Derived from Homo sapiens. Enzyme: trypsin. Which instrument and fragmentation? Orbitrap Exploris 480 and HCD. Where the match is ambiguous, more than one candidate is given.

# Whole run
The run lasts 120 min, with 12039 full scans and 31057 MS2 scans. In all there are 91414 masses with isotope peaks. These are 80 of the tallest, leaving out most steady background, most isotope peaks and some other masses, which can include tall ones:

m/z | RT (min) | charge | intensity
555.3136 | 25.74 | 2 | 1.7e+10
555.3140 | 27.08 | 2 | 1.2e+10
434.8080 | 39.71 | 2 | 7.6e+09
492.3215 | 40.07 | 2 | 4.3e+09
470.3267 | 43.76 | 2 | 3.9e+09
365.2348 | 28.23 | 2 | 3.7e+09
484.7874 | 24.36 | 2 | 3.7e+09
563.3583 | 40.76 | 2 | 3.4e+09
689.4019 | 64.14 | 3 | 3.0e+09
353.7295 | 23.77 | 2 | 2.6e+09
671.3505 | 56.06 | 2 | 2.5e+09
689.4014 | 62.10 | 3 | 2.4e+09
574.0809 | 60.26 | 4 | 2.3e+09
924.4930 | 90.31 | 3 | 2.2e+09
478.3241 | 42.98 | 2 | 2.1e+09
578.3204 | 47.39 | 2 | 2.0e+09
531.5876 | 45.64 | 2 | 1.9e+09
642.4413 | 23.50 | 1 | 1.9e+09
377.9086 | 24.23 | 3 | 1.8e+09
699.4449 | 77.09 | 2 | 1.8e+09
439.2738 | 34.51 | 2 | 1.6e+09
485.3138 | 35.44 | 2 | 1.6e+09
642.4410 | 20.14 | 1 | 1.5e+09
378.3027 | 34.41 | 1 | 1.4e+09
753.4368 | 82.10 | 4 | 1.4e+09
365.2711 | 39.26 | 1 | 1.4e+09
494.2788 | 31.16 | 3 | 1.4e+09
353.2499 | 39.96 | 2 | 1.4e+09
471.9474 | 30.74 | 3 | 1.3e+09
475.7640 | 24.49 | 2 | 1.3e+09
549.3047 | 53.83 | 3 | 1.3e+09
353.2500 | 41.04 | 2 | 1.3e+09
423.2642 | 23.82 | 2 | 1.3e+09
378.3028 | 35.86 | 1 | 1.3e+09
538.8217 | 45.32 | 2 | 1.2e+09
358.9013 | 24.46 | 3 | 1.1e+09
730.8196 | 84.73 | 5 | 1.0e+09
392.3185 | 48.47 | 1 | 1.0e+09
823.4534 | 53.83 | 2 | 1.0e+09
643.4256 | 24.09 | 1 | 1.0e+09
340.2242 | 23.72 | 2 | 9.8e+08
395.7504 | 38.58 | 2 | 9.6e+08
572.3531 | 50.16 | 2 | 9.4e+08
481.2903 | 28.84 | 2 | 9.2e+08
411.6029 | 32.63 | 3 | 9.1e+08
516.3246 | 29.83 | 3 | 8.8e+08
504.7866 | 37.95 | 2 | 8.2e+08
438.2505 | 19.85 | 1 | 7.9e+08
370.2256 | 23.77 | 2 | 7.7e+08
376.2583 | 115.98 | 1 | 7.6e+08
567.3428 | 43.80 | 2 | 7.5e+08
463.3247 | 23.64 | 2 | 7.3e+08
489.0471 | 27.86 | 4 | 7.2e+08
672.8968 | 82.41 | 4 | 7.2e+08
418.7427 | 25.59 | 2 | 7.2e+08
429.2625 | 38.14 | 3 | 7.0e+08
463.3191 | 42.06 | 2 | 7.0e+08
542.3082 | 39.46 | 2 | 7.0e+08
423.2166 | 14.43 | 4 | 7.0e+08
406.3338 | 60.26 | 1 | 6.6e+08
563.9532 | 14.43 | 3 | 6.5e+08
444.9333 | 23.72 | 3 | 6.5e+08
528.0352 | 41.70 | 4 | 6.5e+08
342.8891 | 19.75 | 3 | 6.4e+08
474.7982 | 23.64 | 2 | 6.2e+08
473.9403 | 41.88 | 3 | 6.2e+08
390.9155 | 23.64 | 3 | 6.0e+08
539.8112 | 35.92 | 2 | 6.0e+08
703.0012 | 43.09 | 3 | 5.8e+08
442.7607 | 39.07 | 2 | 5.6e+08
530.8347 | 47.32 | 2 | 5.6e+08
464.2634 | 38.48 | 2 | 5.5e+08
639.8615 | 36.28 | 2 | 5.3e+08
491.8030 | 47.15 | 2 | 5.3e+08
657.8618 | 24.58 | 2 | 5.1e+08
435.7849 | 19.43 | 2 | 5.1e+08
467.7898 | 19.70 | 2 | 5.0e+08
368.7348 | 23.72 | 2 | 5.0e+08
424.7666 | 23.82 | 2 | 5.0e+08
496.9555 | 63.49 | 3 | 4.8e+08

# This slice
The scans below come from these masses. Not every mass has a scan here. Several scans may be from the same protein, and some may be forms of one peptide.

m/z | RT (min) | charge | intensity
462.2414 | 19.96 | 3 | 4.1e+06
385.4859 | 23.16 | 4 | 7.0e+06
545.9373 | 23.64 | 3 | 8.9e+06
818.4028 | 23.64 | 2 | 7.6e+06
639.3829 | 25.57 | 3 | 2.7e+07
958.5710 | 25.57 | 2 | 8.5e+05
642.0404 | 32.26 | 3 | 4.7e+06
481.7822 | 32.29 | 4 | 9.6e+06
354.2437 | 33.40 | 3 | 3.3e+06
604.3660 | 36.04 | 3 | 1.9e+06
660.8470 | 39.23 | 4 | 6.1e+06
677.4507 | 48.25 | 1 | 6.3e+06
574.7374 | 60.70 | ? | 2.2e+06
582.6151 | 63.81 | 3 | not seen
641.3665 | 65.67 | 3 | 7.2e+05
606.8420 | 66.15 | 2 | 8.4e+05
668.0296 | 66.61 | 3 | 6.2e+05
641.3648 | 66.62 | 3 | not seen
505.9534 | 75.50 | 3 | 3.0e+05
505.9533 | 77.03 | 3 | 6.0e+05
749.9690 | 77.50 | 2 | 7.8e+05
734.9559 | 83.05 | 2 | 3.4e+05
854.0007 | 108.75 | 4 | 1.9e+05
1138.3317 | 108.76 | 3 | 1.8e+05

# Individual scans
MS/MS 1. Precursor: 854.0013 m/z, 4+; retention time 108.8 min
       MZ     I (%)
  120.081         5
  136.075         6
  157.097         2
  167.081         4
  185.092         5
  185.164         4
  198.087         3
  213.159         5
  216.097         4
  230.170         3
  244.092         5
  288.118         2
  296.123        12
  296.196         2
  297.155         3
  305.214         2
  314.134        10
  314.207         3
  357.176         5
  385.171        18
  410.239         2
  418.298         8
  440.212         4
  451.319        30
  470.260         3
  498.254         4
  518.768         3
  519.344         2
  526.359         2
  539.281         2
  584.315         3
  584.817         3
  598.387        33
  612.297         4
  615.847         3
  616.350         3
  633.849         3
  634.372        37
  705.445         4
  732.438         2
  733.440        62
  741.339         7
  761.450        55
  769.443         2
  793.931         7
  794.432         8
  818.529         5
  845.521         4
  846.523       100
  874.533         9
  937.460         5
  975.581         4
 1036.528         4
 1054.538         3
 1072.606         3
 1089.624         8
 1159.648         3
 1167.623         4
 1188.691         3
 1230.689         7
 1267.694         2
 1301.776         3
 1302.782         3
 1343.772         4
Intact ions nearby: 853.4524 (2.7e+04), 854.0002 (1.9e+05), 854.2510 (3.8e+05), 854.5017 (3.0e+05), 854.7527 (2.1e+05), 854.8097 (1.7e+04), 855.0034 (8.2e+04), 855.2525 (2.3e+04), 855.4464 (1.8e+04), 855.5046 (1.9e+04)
Ion assignments: 451.319 is y1 +K[+304.2071], 598.387 is y2 +F, 761.450 is y3 +Y, 874.533 is y4 +I, 975.581 is y5 +T, 1089.624 is y6 +N, 1188.691 is y7 +V, 1301.776 is y8 +L, 418.298 is b1 +[+304.2071]-I, 519.344 is b2 +T, 634.372 is b3 +D, 733.440 is b4 +V, 846.523 is b5 +I, 1159.648 is b8 +PSE, 1230.689 is b9 +A, 1343.772 is b10 +I, 1072.606 is y6-NH3, 705.445 is a4, 818.529 is a5, 157.097 is int. PS-CO, 167.081 is int. PS-H2O, 185.092 is int. PS, 185.164 is int. VI-CO, 198.087 is int. NT-H2O, 213.159 is int. VI, 216.097 is int. NT, 244.092 is int. NE, 288.118 is int. SEA, 296.123 is int. PSE-H2O, 296.196 is int. LTV-H2O, 314.134 is int. PSE, 314.207 is int. LTV, 357.176 is int. INE, 385.171 is int. PSEA, 470.260 is int. INEL, 498.254 is int. PSEAI, 612.297 is int. PSEAIN, 120.081 is immonium F, 136.075 is immonium Y, 305.214 is cleaved tag, 1302.782 is y8 isotope
Assignment: [+304.2071]-ITDVIPSEAINELTVLVLVNTIYFK[+304.2071]
Reliability: 99%

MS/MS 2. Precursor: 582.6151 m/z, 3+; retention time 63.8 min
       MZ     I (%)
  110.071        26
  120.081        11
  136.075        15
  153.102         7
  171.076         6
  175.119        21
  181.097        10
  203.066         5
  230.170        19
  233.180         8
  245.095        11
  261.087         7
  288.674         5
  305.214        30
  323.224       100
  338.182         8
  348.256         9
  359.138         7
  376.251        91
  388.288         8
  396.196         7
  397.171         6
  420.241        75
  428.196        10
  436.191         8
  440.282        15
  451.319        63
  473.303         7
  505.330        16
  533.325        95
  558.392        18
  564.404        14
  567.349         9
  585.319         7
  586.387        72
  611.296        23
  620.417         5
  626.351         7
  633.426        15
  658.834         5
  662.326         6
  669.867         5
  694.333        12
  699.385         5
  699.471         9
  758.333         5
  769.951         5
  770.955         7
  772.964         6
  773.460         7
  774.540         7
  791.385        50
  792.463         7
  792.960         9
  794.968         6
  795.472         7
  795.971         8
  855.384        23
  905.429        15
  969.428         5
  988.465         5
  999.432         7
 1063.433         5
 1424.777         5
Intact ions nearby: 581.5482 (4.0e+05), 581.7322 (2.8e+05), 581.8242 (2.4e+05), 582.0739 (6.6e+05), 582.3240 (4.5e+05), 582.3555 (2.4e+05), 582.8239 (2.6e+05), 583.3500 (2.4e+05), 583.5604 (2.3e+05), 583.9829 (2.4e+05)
Ion assignments: 175.119 is y1 +R, 338.182 is y2 +Y, 611.296 is y4 +C[+57.0215]I, 758.333 is y5 +M[+15.9949], 855.384 is y6 +P, 428.196 is y6^2+, 969.428 is y7 +N, 420.241 is b1 +[+304.2071]-D, 533.325 is b2 +I, 694.333 is y5-CH4SO, 791.385 is y6-CH4SO, 396.196 is y6-CH4SO^2+, 905.429 is y7-CH4SO, 505.330 is a2, 359.138 is int. PM[+15.9949]N, 136.075 is immonium Y, 305.214 is cleaved tag
Assignment: [+304.2071]-DIPM[+15.9949]NPM[+15.9949]C[+57.0215]IYR
Reliability: 99%

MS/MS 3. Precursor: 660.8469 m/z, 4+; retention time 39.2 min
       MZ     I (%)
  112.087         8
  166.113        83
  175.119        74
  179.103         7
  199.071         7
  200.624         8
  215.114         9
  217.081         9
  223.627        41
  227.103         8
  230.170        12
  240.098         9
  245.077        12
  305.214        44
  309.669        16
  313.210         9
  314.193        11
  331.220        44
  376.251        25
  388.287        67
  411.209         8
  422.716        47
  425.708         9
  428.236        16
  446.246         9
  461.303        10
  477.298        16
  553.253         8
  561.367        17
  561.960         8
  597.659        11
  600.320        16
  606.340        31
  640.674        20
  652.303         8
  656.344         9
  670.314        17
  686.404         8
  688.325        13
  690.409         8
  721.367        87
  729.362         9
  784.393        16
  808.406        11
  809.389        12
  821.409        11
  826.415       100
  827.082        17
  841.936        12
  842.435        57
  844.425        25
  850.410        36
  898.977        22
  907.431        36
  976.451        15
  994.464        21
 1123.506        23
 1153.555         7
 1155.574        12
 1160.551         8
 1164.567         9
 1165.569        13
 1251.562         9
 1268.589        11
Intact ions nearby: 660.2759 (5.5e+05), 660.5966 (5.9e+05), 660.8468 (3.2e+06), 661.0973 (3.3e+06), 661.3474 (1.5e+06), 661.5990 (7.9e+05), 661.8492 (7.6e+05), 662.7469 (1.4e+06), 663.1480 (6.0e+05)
Ion assignments: 175.119 is y1 +R, 331.220 is y2 +R, 166.113 is y2^2+, 446.246 is y3 +N[+0.9840], 223.627 is y3^2+, 309.669 is y5^2+ +AT, 844.425 is y7 +PE, 422.716 is y7^2+, 597.659 is y13^3+, 640.674 is y14^3+ +E, 376.251 is b1 +[+304.2071]-A, 477.298 is b2 +T, 606.340 is b3 +E, 721.367 is b4 +D, 850.410 is b5 +E, 907.431 is b6 +G, 994.464 is b7 +S, 1123.506 is b8 +E, 1251.562 is b9 +Q, 842.435 is b10^2+ +K[+304.2071], 898.977 is b11^2+ +I, 1155.574 is b16^2+, 313.210 is y2-H2O, 314.193 is y2-NH3, 428.236 is y3-H2O, 215.114 is y3-NH3^2+, 600.320 is y5-H2O, 729.362 is y6-H2O, 826.415 is y7-H2O, 686.404 is y9-H2O^2+, 976.451 is b7-H2O, 656.344 is prec-H2O^4+, 199.071 is int. SE-H2O, 217.081 is int. SE, 227.103 is int. PE, 245.077 is int. ED, 561.367 is int. QK[+304.2071], 670.314 is int. PEATN[+0.9840]R, 690.409 is int. EQK[+304.2071], 112.087 is immonium R-NH3, 305.214 is cleaved tag
Assignment: [+304.2071]-ATEDEGSEQK[+304.2071]IPEATN[+0.9840]RR
Reliability: 99%

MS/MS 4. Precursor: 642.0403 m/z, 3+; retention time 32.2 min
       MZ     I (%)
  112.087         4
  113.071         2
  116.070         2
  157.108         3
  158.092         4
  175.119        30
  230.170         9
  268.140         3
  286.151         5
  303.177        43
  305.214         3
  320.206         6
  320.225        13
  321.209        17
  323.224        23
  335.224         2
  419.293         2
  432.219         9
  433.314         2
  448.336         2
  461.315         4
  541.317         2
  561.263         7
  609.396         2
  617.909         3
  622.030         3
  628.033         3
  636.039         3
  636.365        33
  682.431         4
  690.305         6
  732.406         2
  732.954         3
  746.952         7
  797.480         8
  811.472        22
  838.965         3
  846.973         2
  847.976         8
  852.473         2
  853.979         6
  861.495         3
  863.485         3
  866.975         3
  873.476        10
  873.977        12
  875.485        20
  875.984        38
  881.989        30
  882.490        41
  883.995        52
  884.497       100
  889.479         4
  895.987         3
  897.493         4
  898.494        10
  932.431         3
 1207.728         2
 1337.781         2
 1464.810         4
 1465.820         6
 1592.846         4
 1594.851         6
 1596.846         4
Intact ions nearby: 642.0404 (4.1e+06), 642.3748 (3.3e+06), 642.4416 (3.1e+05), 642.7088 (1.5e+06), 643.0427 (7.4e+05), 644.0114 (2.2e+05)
Ion assignments: 175.119 is y1 +R, 303.177 is y2 +Q, 432.219 is y3 +E, 561.263 is y4 +E, 690.305 is y5 +E, 932.431 is y7 +LE, 732.406 is y9^2+ +K[+304.2071]V, 461.315 is b1 +[+304.2071]-R, 617.909 is b5^2+, 682.431 is b6^2+ +E, 746.952 is b7^2+ +E, 811.472 is b8^2+ +E, 157.108 is y1-H2O, 158.092 is y1-NH3, 286.151 is y2-NH3, 609.396 is b5-NH3^2+, 636.039 is prec-H2O^3+, 636.365 is prec-NH3^3+, 112.087 is immonium R-NH3, 305.214 is cleaved tag
Assignment: [+304.2071]-RK[+304.2071]VLEEEEQR
Reliability: 99%

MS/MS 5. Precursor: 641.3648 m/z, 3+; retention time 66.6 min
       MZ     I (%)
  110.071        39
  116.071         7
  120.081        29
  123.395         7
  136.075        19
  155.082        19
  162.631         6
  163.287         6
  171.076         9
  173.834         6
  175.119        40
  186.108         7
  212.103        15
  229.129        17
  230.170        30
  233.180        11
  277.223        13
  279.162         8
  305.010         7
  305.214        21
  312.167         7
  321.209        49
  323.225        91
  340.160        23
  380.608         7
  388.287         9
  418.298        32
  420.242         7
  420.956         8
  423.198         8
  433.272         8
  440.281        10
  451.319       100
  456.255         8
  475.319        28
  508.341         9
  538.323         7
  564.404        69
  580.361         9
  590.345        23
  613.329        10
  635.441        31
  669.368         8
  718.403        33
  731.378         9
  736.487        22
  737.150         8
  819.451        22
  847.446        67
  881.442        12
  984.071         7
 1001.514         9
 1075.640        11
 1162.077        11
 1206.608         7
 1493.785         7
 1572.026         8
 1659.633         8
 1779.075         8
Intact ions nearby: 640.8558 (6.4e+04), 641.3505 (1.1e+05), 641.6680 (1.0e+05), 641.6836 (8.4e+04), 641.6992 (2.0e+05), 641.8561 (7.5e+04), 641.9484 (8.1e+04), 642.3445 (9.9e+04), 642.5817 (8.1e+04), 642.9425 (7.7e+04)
Ion assignments: 451.319 is y1 +K[+304.2071], 564.404 is y2 +L, 635.441 is y3 +A, 736.487 is y4 +T, 1075.640 is y8, 538.323 is y8^2+, 418.298 is b1 +[+304.2071]-L, 475.319 is b2 +G, 590.345 is b3 +N[+0.9840], 718.403 is b4 +Q, 847.446 is b5 +E, 1001.514 is b7 +PG, 819.451 is a5, 212.103 is int. PGG, 340.160 is int. PGGQ, 305.214 is cleaved tag
Assignment: [+304.2071]-LGN[+0.9840]QEPGGQTALK[+304.2071]
Reliability: 98%

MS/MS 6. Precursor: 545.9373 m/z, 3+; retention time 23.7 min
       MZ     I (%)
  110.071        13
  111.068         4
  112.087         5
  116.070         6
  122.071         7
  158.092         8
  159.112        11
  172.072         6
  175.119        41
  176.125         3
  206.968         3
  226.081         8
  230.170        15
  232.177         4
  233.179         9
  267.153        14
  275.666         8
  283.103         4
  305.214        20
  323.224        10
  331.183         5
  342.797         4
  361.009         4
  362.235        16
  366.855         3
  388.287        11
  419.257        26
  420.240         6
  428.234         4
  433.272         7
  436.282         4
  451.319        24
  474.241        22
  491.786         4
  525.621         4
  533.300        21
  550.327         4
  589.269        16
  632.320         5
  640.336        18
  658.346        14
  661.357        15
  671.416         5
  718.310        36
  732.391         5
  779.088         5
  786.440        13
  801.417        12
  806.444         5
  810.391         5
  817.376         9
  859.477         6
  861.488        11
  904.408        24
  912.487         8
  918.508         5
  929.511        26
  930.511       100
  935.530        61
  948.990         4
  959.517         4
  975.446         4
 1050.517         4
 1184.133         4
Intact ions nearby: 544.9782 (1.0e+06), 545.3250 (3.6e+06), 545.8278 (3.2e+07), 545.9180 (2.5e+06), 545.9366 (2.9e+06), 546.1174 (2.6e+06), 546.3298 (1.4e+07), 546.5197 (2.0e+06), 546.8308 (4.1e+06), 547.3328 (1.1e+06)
Ion assignments: 175.119 is y1 +R, 589.269 is y5, 718.310 is y6 +E, 904.408 is y7 +W, 975.446 is y8 +A, 362.235 is b1 +[+304.2071]-G, 661.357 is b4 +PAM, 732.391 is b5 +A, 158.092 is y1-NH3, 112.087 is immonium R-NH3, 305.214 is cleaved tag
Assignment: [+304.2071]-GPAMAWEGEPMR
Reliability: 95%

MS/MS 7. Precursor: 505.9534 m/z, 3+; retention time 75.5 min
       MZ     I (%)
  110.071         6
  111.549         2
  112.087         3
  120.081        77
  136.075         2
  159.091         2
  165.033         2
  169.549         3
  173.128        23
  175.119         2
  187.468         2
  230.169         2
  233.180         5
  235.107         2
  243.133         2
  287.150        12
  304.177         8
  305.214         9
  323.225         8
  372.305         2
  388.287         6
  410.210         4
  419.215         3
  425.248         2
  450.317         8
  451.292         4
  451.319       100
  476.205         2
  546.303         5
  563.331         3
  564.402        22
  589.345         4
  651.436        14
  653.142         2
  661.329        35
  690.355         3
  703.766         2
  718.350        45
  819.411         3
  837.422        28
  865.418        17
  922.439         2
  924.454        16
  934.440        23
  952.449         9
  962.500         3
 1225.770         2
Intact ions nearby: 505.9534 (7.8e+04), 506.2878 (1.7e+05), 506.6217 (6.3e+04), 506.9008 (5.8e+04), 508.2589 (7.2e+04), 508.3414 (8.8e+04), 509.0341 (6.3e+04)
Ion assignments: 451.319 is y1 +K[+304.2071], 564.402 is y2 +L, 651.436 is y3 +S, 304.177 is b2 +FR, 546.303 is b4 +IE, 661.329 is b5 +D, 718.350 is b6 +G, 865.418 is b7 +F, 952.449 is b8 +S, 287.150 is b2-NH3, 934.440 is b8-H2O, 690.355 is a6, 837.422 is a7, 924.454 is a8, 235.107 is int. FS, 243.133 is int. IE, 112.087 is immonium R-NH3, 120.081 is immonium F, 305.214 is cleaved tag
Assignment: FRIEDGFSLK[+304.2071]
Reliability: 99%

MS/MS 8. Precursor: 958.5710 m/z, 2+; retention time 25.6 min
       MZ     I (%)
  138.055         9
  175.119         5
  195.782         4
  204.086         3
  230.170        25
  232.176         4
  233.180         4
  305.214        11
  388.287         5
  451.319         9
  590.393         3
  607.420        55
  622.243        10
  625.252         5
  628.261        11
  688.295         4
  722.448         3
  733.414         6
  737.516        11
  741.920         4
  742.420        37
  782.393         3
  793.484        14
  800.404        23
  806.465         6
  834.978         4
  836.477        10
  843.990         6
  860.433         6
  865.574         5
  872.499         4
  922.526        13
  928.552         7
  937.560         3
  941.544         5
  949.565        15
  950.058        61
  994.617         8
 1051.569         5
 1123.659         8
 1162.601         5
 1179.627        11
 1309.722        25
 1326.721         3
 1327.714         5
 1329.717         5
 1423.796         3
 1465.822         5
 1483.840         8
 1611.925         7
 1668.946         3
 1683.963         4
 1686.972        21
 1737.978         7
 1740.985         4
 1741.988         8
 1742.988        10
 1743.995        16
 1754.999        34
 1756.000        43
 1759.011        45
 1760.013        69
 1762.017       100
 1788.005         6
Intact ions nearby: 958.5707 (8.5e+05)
Ion assignments: 451.319 is y1 +K[+304.2071], 607.420 is y2 +R, 722.448 is y3 +D, 793.484 is y4 +A, 922.526 is y5 +E, 1051.569 is y6 +E, 1179.627 is y7 +Q, 737.516 is b1 +[+304.2071]-K[+304.2071], 865.574 is b2 +Q, 994.617 is b3 +E, 1123.659 is b4 +E, 1309.722 is b6 +AD, 1465.822 is b7 +R, 733.414 is b7^2+, 590.393 is y2-NH3, 1162.601 is y7-NH3, 949.565 is prec-H2O^2+, 950.058 is prec-NH3^2+, 305.214 is cleaved tag
Assignment: [+304.2071]-K[+304.2071]QEEADRK[+304.2071]
Reliability: 99%

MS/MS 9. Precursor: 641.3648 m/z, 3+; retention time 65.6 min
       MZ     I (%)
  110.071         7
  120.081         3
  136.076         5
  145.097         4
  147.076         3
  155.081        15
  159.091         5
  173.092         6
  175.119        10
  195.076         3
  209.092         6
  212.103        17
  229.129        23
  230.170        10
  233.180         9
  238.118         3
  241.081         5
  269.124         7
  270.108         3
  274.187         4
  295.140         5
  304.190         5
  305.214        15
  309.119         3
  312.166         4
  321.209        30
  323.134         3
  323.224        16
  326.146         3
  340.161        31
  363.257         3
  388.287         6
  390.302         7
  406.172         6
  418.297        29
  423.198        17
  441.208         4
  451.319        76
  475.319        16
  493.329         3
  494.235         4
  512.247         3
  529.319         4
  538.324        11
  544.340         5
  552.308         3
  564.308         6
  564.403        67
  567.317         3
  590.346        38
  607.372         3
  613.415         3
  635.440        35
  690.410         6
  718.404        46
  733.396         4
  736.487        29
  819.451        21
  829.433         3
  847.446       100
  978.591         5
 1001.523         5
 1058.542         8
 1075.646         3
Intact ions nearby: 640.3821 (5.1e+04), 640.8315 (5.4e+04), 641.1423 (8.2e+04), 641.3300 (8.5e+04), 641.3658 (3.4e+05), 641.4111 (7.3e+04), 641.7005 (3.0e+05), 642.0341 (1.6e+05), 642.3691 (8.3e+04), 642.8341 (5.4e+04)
The same precursor as scan 5. Shared peaks include that scan's b5, b7, y1, y2, y3, y4, y8 and y8^2+.
Ion assignments: 451.319 is y1 +K[+304.2071], 564.403 is y2 +L, 635.440 is y3 +A, 736.487 is y4 +T, 978.591 is y7 +GGQ, 1075.646 is y8 +P, 538.324 is y8^2+, 418.297 is b1 +[+304.2071]-L, 475.319 is b2 +G, 590.346 is b3 +N[+0.9840], 718.404 is b4 +Q, 847.446 is b5 +E, 1001.523 is b7 +PG, 1058.542 is b8 +G, 529.319 is y8-H2O^2+, 829.433 is b5-H2O, 390.302 is a1, 690.410 is a4, 819.451 is a5, 145.097 is int. TA-CO, 155.081 is int. PG, 173.092 is int. TA, 212.103 is int. PGG, 340.161 is int. PGGQ, 441.208 is int. PGGQT, 512.247 is int. PGGQTA, 305.214 is cleaved tag
Assignment: [+304.2071]-LGN[+0.9840]QEPGGQTALK[+304.2071]
Reliability: 99%

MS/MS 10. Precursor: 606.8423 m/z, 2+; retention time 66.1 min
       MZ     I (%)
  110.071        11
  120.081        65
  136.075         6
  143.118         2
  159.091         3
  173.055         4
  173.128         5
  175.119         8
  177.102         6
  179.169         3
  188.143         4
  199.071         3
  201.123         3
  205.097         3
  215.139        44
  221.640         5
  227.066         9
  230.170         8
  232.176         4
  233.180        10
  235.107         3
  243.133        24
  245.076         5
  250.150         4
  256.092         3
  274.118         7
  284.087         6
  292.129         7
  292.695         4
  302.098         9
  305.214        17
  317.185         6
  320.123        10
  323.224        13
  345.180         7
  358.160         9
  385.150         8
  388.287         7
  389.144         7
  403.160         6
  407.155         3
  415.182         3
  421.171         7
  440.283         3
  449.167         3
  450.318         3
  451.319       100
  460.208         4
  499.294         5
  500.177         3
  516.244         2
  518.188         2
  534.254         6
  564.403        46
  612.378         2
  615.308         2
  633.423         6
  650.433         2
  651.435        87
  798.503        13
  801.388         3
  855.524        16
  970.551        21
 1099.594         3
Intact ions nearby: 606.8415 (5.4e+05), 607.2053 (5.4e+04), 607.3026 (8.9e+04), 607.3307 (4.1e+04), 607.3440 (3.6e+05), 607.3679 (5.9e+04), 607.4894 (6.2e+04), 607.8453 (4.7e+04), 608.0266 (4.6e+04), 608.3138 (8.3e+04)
Compared with scan 7, the neutral mass is about 303.17 Da lighter. Recurring here: scan 7's y1, y2 and y3. Moved by the same mass: that scan's b4 to 243.133 (b2 here), b5 to 358.160 (b3 here), b6 to 415.182 (b4 here).
Ion assignments: 451.319 is y1 +K[+304.2071], 564.403 is y2 +L, 651.435 is y3 +S, 798.503 is y4 +F, 855.524 is y5 +G, 970.551 is y6 +D, 1099.594 is y7 +E, 243.133 is b2 +IE, 358.160 is b3 +D, 415.182 is b4 +G, 633.423 is y3-H2O, 215.139 is a2, 173.055 is int. DG, 173.128 is int. SL-CO, 177.102 is int. GF-CO, 201.123 is int. SL, 205.097 is int. GF, 227.066 is int. ED-H2O, 235.107 is int. FS, 245.076 is int. ED, 274.118 is int. GFS-H2O, 284.087 is int. EDG-H2O, 292.129 is int. GFS, 302.098 is int. EDG, 320.123 is int. DGF, 407.155 is int. DGFS, 449.167 is int. EDGF, 120.081 is immonium F, 305.214 is cleaved tag
Assignment: IEDGFSLK[+304.2071]
Reliability: 99%

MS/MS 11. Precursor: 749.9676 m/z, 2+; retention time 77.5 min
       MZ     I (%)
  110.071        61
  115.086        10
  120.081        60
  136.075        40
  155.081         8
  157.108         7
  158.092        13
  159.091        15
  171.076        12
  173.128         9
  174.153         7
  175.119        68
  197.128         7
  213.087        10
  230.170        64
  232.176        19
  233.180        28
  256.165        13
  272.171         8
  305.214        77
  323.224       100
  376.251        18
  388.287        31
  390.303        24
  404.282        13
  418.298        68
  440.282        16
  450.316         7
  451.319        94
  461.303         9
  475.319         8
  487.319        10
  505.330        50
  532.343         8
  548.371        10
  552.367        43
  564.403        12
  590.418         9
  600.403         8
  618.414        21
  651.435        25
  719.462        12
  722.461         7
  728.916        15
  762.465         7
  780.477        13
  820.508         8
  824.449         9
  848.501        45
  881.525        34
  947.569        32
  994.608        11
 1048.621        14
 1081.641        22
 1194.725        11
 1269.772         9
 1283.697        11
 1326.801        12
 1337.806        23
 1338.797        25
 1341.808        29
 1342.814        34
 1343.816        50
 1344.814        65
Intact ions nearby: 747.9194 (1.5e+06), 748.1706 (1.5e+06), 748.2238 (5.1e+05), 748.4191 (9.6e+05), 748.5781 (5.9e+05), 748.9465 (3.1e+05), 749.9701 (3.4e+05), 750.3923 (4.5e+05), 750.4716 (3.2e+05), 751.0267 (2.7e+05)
Ion assignments: 451.319 is y1 +K[+304.2071], 552.367 is y2 +T, 651.435 is y3 +V, 780.477 is y4 +E, 881.525 is y5 +T, 994.608 is y6 +I, 1081.641 is y7 +S, 418.298 is b1 +[+304.2071]-L, 505.330 is b2 +S, 618.414 is b3 +I, 719.462 is b4 +T, 848.501 is b5 +E, 947.569 is b6 +V, 1048.621 is b7 +T, 762.465 is y4-H2O, 487.319 is b2-H2O, 600.403 is b3-H2O, 390.303 is a1, 590.418 is a3, 820.508 is a5, 305.214 is cleaved tag
Assignment: [+304.2071]-LSITEVTK[+304.2071]
Reliability: 99%

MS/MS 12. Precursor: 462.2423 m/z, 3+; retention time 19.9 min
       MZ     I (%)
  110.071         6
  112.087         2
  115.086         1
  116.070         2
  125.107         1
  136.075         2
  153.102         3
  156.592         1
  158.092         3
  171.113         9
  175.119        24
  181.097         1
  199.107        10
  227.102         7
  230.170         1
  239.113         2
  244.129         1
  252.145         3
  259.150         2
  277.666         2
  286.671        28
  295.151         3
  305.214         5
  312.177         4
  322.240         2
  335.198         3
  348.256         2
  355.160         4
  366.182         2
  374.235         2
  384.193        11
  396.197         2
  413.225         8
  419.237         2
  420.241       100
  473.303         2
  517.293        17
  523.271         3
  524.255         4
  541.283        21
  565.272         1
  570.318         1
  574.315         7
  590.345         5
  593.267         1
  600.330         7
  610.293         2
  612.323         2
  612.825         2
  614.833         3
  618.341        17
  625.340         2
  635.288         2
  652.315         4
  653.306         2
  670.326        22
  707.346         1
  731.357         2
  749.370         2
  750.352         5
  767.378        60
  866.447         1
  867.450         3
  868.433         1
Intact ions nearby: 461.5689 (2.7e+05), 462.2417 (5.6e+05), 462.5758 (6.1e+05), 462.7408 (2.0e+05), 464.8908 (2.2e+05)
Ion assignments: 175.119 is y1 +R, 312.177 is y2 +H, 156.592 is y2^2+, 413.225 is y3 +T, 541.283 is y4 +Q, 670.326 is y5 +E, 767.378 is y6 +P, 384.193 is y6^2+, 868.433 is y7 +T, 420.241 is b1 +[+304.2071]-D, 517.293 is b2 +P, 618.341 is b3 +T, 158.092 is y1-NH3, 295.151 is y2-NH3, 396.197 is y3-NH3, 523.271 is y4-H2O, 524.255 is y4-NH3, 652.315 is y5-H2O, 749.370 is y6-H2O, 750.352 is y6-NH3, 600.330 is b3-H2O, 590.345 is a3, 171.113 is int. PT-CO, 181.097 is int. PT-H2O, 199.107 is int. PT, 227.102 is int. PE, 239.113 is int. TH, 355.160 is int. PEQ, 593.267 is int. PEQTH, 110.071 is immonium H, 112.087 is immonium R-NH3, 305.214 is cleaved tag
Assignment: [+304.2071]-DPTPEQTHR
Reliability: 99%

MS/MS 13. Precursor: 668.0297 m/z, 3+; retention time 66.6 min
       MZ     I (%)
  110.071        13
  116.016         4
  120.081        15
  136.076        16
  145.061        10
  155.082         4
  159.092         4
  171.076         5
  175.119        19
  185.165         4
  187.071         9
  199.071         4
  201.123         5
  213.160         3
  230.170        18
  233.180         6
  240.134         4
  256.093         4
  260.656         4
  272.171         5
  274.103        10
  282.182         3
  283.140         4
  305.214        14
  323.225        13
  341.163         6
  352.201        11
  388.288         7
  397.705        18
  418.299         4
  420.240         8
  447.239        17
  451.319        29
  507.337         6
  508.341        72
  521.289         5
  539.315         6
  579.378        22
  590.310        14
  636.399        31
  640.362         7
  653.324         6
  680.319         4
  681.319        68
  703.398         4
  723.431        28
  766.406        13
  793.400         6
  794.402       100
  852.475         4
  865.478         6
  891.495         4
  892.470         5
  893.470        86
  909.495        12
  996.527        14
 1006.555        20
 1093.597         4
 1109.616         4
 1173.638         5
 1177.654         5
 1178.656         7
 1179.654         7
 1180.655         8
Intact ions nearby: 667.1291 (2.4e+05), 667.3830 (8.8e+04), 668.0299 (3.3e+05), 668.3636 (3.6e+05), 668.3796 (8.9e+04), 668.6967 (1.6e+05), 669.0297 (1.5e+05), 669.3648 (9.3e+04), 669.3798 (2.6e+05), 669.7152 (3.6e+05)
Ion assignments: 451.319 is y1 +K[+304.2071], 508.341 is y2 +G, 579.378 is y3 +A, 636.399 is y4 +G, 723.431 is y5 +S, 852.475 is y6 +E, 909.495 is y7 +G, 996.527 is y8 +S, 1109.616 is y9 +I, 420.240 is b1 +[+304.2071]-D, 521.289 is b2 +T, 681.319 is b3 +C[+57.0215], 794.402 is b4 +I, 893.470 is b5 +V, 1006.555 is b6 +I, 1093.597 is b7 +S, 892.470 is y7-NH3, 653.324 is a3, 766.406 is a4, 865.478 is a5, 145.061 is int. SG, 185.165 is int. IV-CO, 187.071 is int. GE, 201.123 is int. IS, 213.160 is int. IV, 256.093 is int. SGE-H2O, 274.103 is int. SGE, 305.214 is cleaved tag
Assignment: [+304.2071]-DTC[+57.0215]IVISGESGAGK[+304.2071]
Reliability: 99%

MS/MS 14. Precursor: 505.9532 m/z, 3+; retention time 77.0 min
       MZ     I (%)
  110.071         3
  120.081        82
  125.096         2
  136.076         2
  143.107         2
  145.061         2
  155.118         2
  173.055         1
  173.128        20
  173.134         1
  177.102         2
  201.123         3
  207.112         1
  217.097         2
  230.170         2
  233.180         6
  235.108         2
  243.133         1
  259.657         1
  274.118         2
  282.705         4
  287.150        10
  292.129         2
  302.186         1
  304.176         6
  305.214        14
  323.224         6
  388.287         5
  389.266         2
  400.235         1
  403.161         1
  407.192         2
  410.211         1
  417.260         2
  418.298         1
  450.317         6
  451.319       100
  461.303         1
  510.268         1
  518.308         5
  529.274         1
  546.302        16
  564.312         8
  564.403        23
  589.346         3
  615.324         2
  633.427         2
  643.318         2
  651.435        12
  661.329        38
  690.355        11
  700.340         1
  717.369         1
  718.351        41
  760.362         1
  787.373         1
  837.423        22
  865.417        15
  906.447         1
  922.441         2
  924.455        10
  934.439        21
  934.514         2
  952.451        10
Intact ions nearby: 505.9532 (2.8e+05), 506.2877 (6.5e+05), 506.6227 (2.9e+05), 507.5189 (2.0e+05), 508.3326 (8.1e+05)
The same precursor as scan 7. Recurring here: scan 7's b4, b5, b6, b7, b8, y1, y2 and y3.
Ion assignments: 451.319 is y1 +K[+304.2071], 564.403 is y2 +L, 282.705 is y2^2+, 651.435 is y3 +S, 304.176 is b2 +FR, 417.260 is b3 +I, 546.302 is b4 +E, 661.329 is b5 +D, 718.351 is b6 +G, 865.417 is b7 +F, 952.451 is b8 +S, 633.427 is y3-H2O, 287.150 is b2-NH3, 400.235 is b3-NH3, 529.274 is b4-NH3, 643.318 is b5-H2O, 700.340 is b6-H2O, 934.439 is b8-H2O, 389.266 is a3, 518.308 is a4, 690.355 is a6, 837.423 is a7, 924.455 is a8, 145.061 is int. DG-CO, 173.055 is int. DG, 173.128 is int. SL-CO, 201.123 is int. SL, 207.112 is int. FS-CO, 217.097 is int. FS-H2O, 235.108 is int. FS, 243.133 is int. IE, 274.118 is int. GFS-H2O, 292.129 is int. GFS, 120.081 is immonium F, 305.214 is cleaved tag
Assignment: FRIEDGFSLK[+304.2071]
Reliability: 99%

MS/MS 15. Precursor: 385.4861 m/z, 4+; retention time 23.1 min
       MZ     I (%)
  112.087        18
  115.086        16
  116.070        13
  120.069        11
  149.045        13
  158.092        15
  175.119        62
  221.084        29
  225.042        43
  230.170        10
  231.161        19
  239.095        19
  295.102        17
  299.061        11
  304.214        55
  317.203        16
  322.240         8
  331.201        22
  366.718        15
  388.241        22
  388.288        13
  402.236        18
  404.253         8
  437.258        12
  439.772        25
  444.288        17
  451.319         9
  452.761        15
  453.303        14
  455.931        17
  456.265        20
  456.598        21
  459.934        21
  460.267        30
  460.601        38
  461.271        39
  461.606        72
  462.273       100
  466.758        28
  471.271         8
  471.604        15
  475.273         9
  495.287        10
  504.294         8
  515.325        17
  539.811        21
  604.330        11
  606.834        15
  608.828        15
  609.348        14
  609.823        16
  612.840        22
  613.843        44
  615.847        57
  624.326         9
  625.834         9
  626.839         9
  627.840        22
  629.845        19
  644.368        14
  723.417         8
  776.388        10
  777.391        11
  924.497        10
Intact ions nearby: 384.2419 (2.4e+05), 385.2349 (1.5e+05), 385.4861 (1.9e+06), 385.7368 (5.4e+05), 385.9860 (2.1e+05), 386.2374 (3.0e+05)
Ion assignments: 175.119 is y1 +R, 304.214 is y2^2+ +K[+304.2071], 404.253 is y4^2+ +AE, 439.772 is y5^2+ +A, 504.294 is y6^2+ +E, 539.811 is y7^2+ +A, 231.161 is b1^2+ +[+304.2071]-R, 331.201 is b3^2+ +AE, 366.718 is b4^2+ +A, 402.236 is b5^2+ +A, 466.758 is b6^2+ +E, 158.092 is y1-NH3, 495.287 is y6-H2O^2+, 515.325 is b2-NH3, 644.368 is b3-NH3, 112.087 is immonium R-NH3
Assignment: [+304.2071]-RAEAAEK[+304.2071]R
Reliability: 99%

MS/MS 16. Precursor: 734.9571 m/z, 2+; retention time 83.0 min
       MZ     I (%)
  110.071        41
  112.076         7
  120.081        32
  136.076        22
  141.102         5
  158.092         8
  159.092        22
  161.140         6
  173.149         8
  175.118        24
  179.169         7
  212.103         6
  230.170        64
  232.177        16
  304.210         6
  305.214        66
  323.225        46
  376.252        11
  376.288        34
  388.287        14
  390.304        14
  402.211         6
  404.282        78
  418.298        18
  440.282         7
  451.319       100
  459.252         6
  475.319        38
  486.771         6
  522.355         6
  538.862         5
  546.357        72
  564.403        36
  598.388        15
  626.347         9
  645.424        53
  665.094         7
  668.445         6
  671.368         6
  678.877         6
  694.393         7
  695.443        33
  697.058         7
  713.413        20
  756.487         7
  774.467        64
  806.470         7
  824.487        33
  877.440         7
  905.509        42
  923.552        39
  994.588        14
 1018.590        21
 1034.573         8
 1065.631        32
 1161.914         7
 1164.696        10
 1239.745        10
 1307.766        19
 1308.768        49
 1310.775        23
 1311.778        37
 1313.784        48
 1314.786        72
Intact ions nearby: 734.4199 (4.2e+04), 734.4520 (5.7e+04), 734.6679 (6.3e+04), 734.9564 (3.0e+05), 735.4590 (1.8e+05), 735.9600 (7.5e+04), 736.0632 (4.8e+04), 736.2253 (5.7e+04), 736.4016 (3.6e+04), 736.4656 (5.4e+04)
Ion assignments: 451.319 is y1 +K[+304.2071], 564.403 is y2 +L, 695.443 is y3 +M, 824.487 is y4 +E, 923.552 is y5 +V, 994.588 is y6 +A, 1065.631 is y7 +A, 404.282 is b1 +[+304.2071]-V, 475.319 is b2 +A, 546.357 is b3 +A, 645.424 is b4 +V, 774.467 is b5 +E, 905.509 is b6 +M, 1018.590 is b7 +L, 806.470 is y4-H2O, 376.288 is a1, 305.214 is cleaved tag
Assignment: [+304.2071]-VAAVEMLK[+304.2071]
Reliability: 99%

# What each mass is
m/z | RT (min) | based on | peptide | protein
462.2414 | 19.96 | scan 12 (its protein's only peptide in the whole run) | [+304.2071]-DPTPEQTHR | SERPINF2 (rests on one peptide)
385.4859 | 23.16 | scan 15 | [+304.2071]-RAEAAEK[+304.2071]R | CALD1
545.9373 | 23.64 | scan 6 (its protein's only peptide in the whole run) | [+304.2071]-GPAMAWEGEPMR | DDR1 (rests on one peptide)
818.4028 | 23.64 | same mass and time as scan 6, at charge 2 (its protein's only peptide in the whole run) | [+304.2071]-GPAMAWEGEPMR | DDR1 (rests on one peptide)
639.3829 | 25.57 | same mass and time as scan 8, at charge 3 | [+304.2071]-K[+304.2071]QEEADRK[+304.2071] | CALD1
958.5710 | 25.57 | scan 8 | [+304.2071]-K[+304.2071]QEEADRK[+304.2071] | CALD1
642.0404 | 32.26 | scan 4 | [+304.2071]-RK[+304.2071]VLEEEEQR | CALD1
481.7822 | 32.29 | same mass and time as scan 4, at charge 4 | [+304.2071]-RK[+304.2071]VLEEEEQR | CALD1
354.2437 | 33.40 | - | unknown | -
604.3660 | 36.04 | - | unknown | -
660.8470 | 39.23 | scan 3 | [+304.2071]-ATEDEGSEQK[+304.2071]IPEATN[+0.9840]RR | SERPINC1
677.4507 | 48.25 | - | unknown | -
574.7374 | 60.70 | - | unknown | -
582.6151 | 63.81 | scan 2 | [+304.2071]-DIPM[+15.9949]NPM[+15.9949]C[+57.0215]IYR | SERPINC1
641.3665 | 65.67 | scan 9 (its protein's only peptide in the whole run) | [+304.2071]-LGN[+0.9840]QEPGGQTALK[+304.2071] | SERPINF2 (rests on one peptide)
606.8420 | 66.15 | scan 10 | IEDGFSLK[+304.2071] | SERPINC1
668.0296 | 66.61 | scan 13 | [+304.2071]-DTC[+57.0215]IVISGESGAGK[+304.2071] | MYO1D (or a close relative)
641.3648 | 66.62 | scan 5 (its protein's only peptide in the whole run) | [+304.2071]-LGN[+0.9840]QEPGGQTALK[+304.2071] | SERPINF2 (rests on one peptide)
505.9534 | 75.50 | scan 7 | FRIEDGFSLK[+304.2071] | SERPINC1
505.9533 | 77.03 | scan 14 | FRIEDGFSLK[+304.2071] | SERPINC1
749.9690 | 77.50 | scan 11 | [+304.2071]-LSITEVTK[+304.2071] | MYO1D
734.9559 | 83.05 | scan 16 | [+304.2071]-VAAVEMLK[+304.2071] | MYO1D
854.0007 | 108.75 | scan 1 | [+304.2071]-ITDVIPSEAINELTVLVLVNTIYFK[+304.2071] | SERPINC1
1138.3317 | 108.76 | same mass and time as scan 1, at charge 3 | [+304.2071]-ITDVIPSEAINELTVLVLVNTIYFK[+304.2071] | SERPINC1

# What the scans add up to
- Scans 1, 2, 3, 7, 10 and 14: 5 peptides of Antithrombin-III (SERPINC1, P01008). These scans cover residues 46-56, 62-79, 230-254 and 355-364 of its 464 residues.
- Scans 4, 8 and 15: 3 peptides of Caldesmon (CALD1, Q05682). These scans cover residues 576-585, 587-594 and 612-619 of its 793 residues.
- Scans 5, 9 and 12: 2 peptides of Alpha-2-antiplasmin (SERPINF2, P08697). These scans cover residues 52-64 and 73-81 of its 491 residues.
- Scans 11, 13 and 16: 3 peptides of Unconventional myosin-Id (MYO1D, O94832). These scans cover residues 95-108, 552-559 and 804-811 of its 1006 residues. 1 of the peptides could also come from a close relative.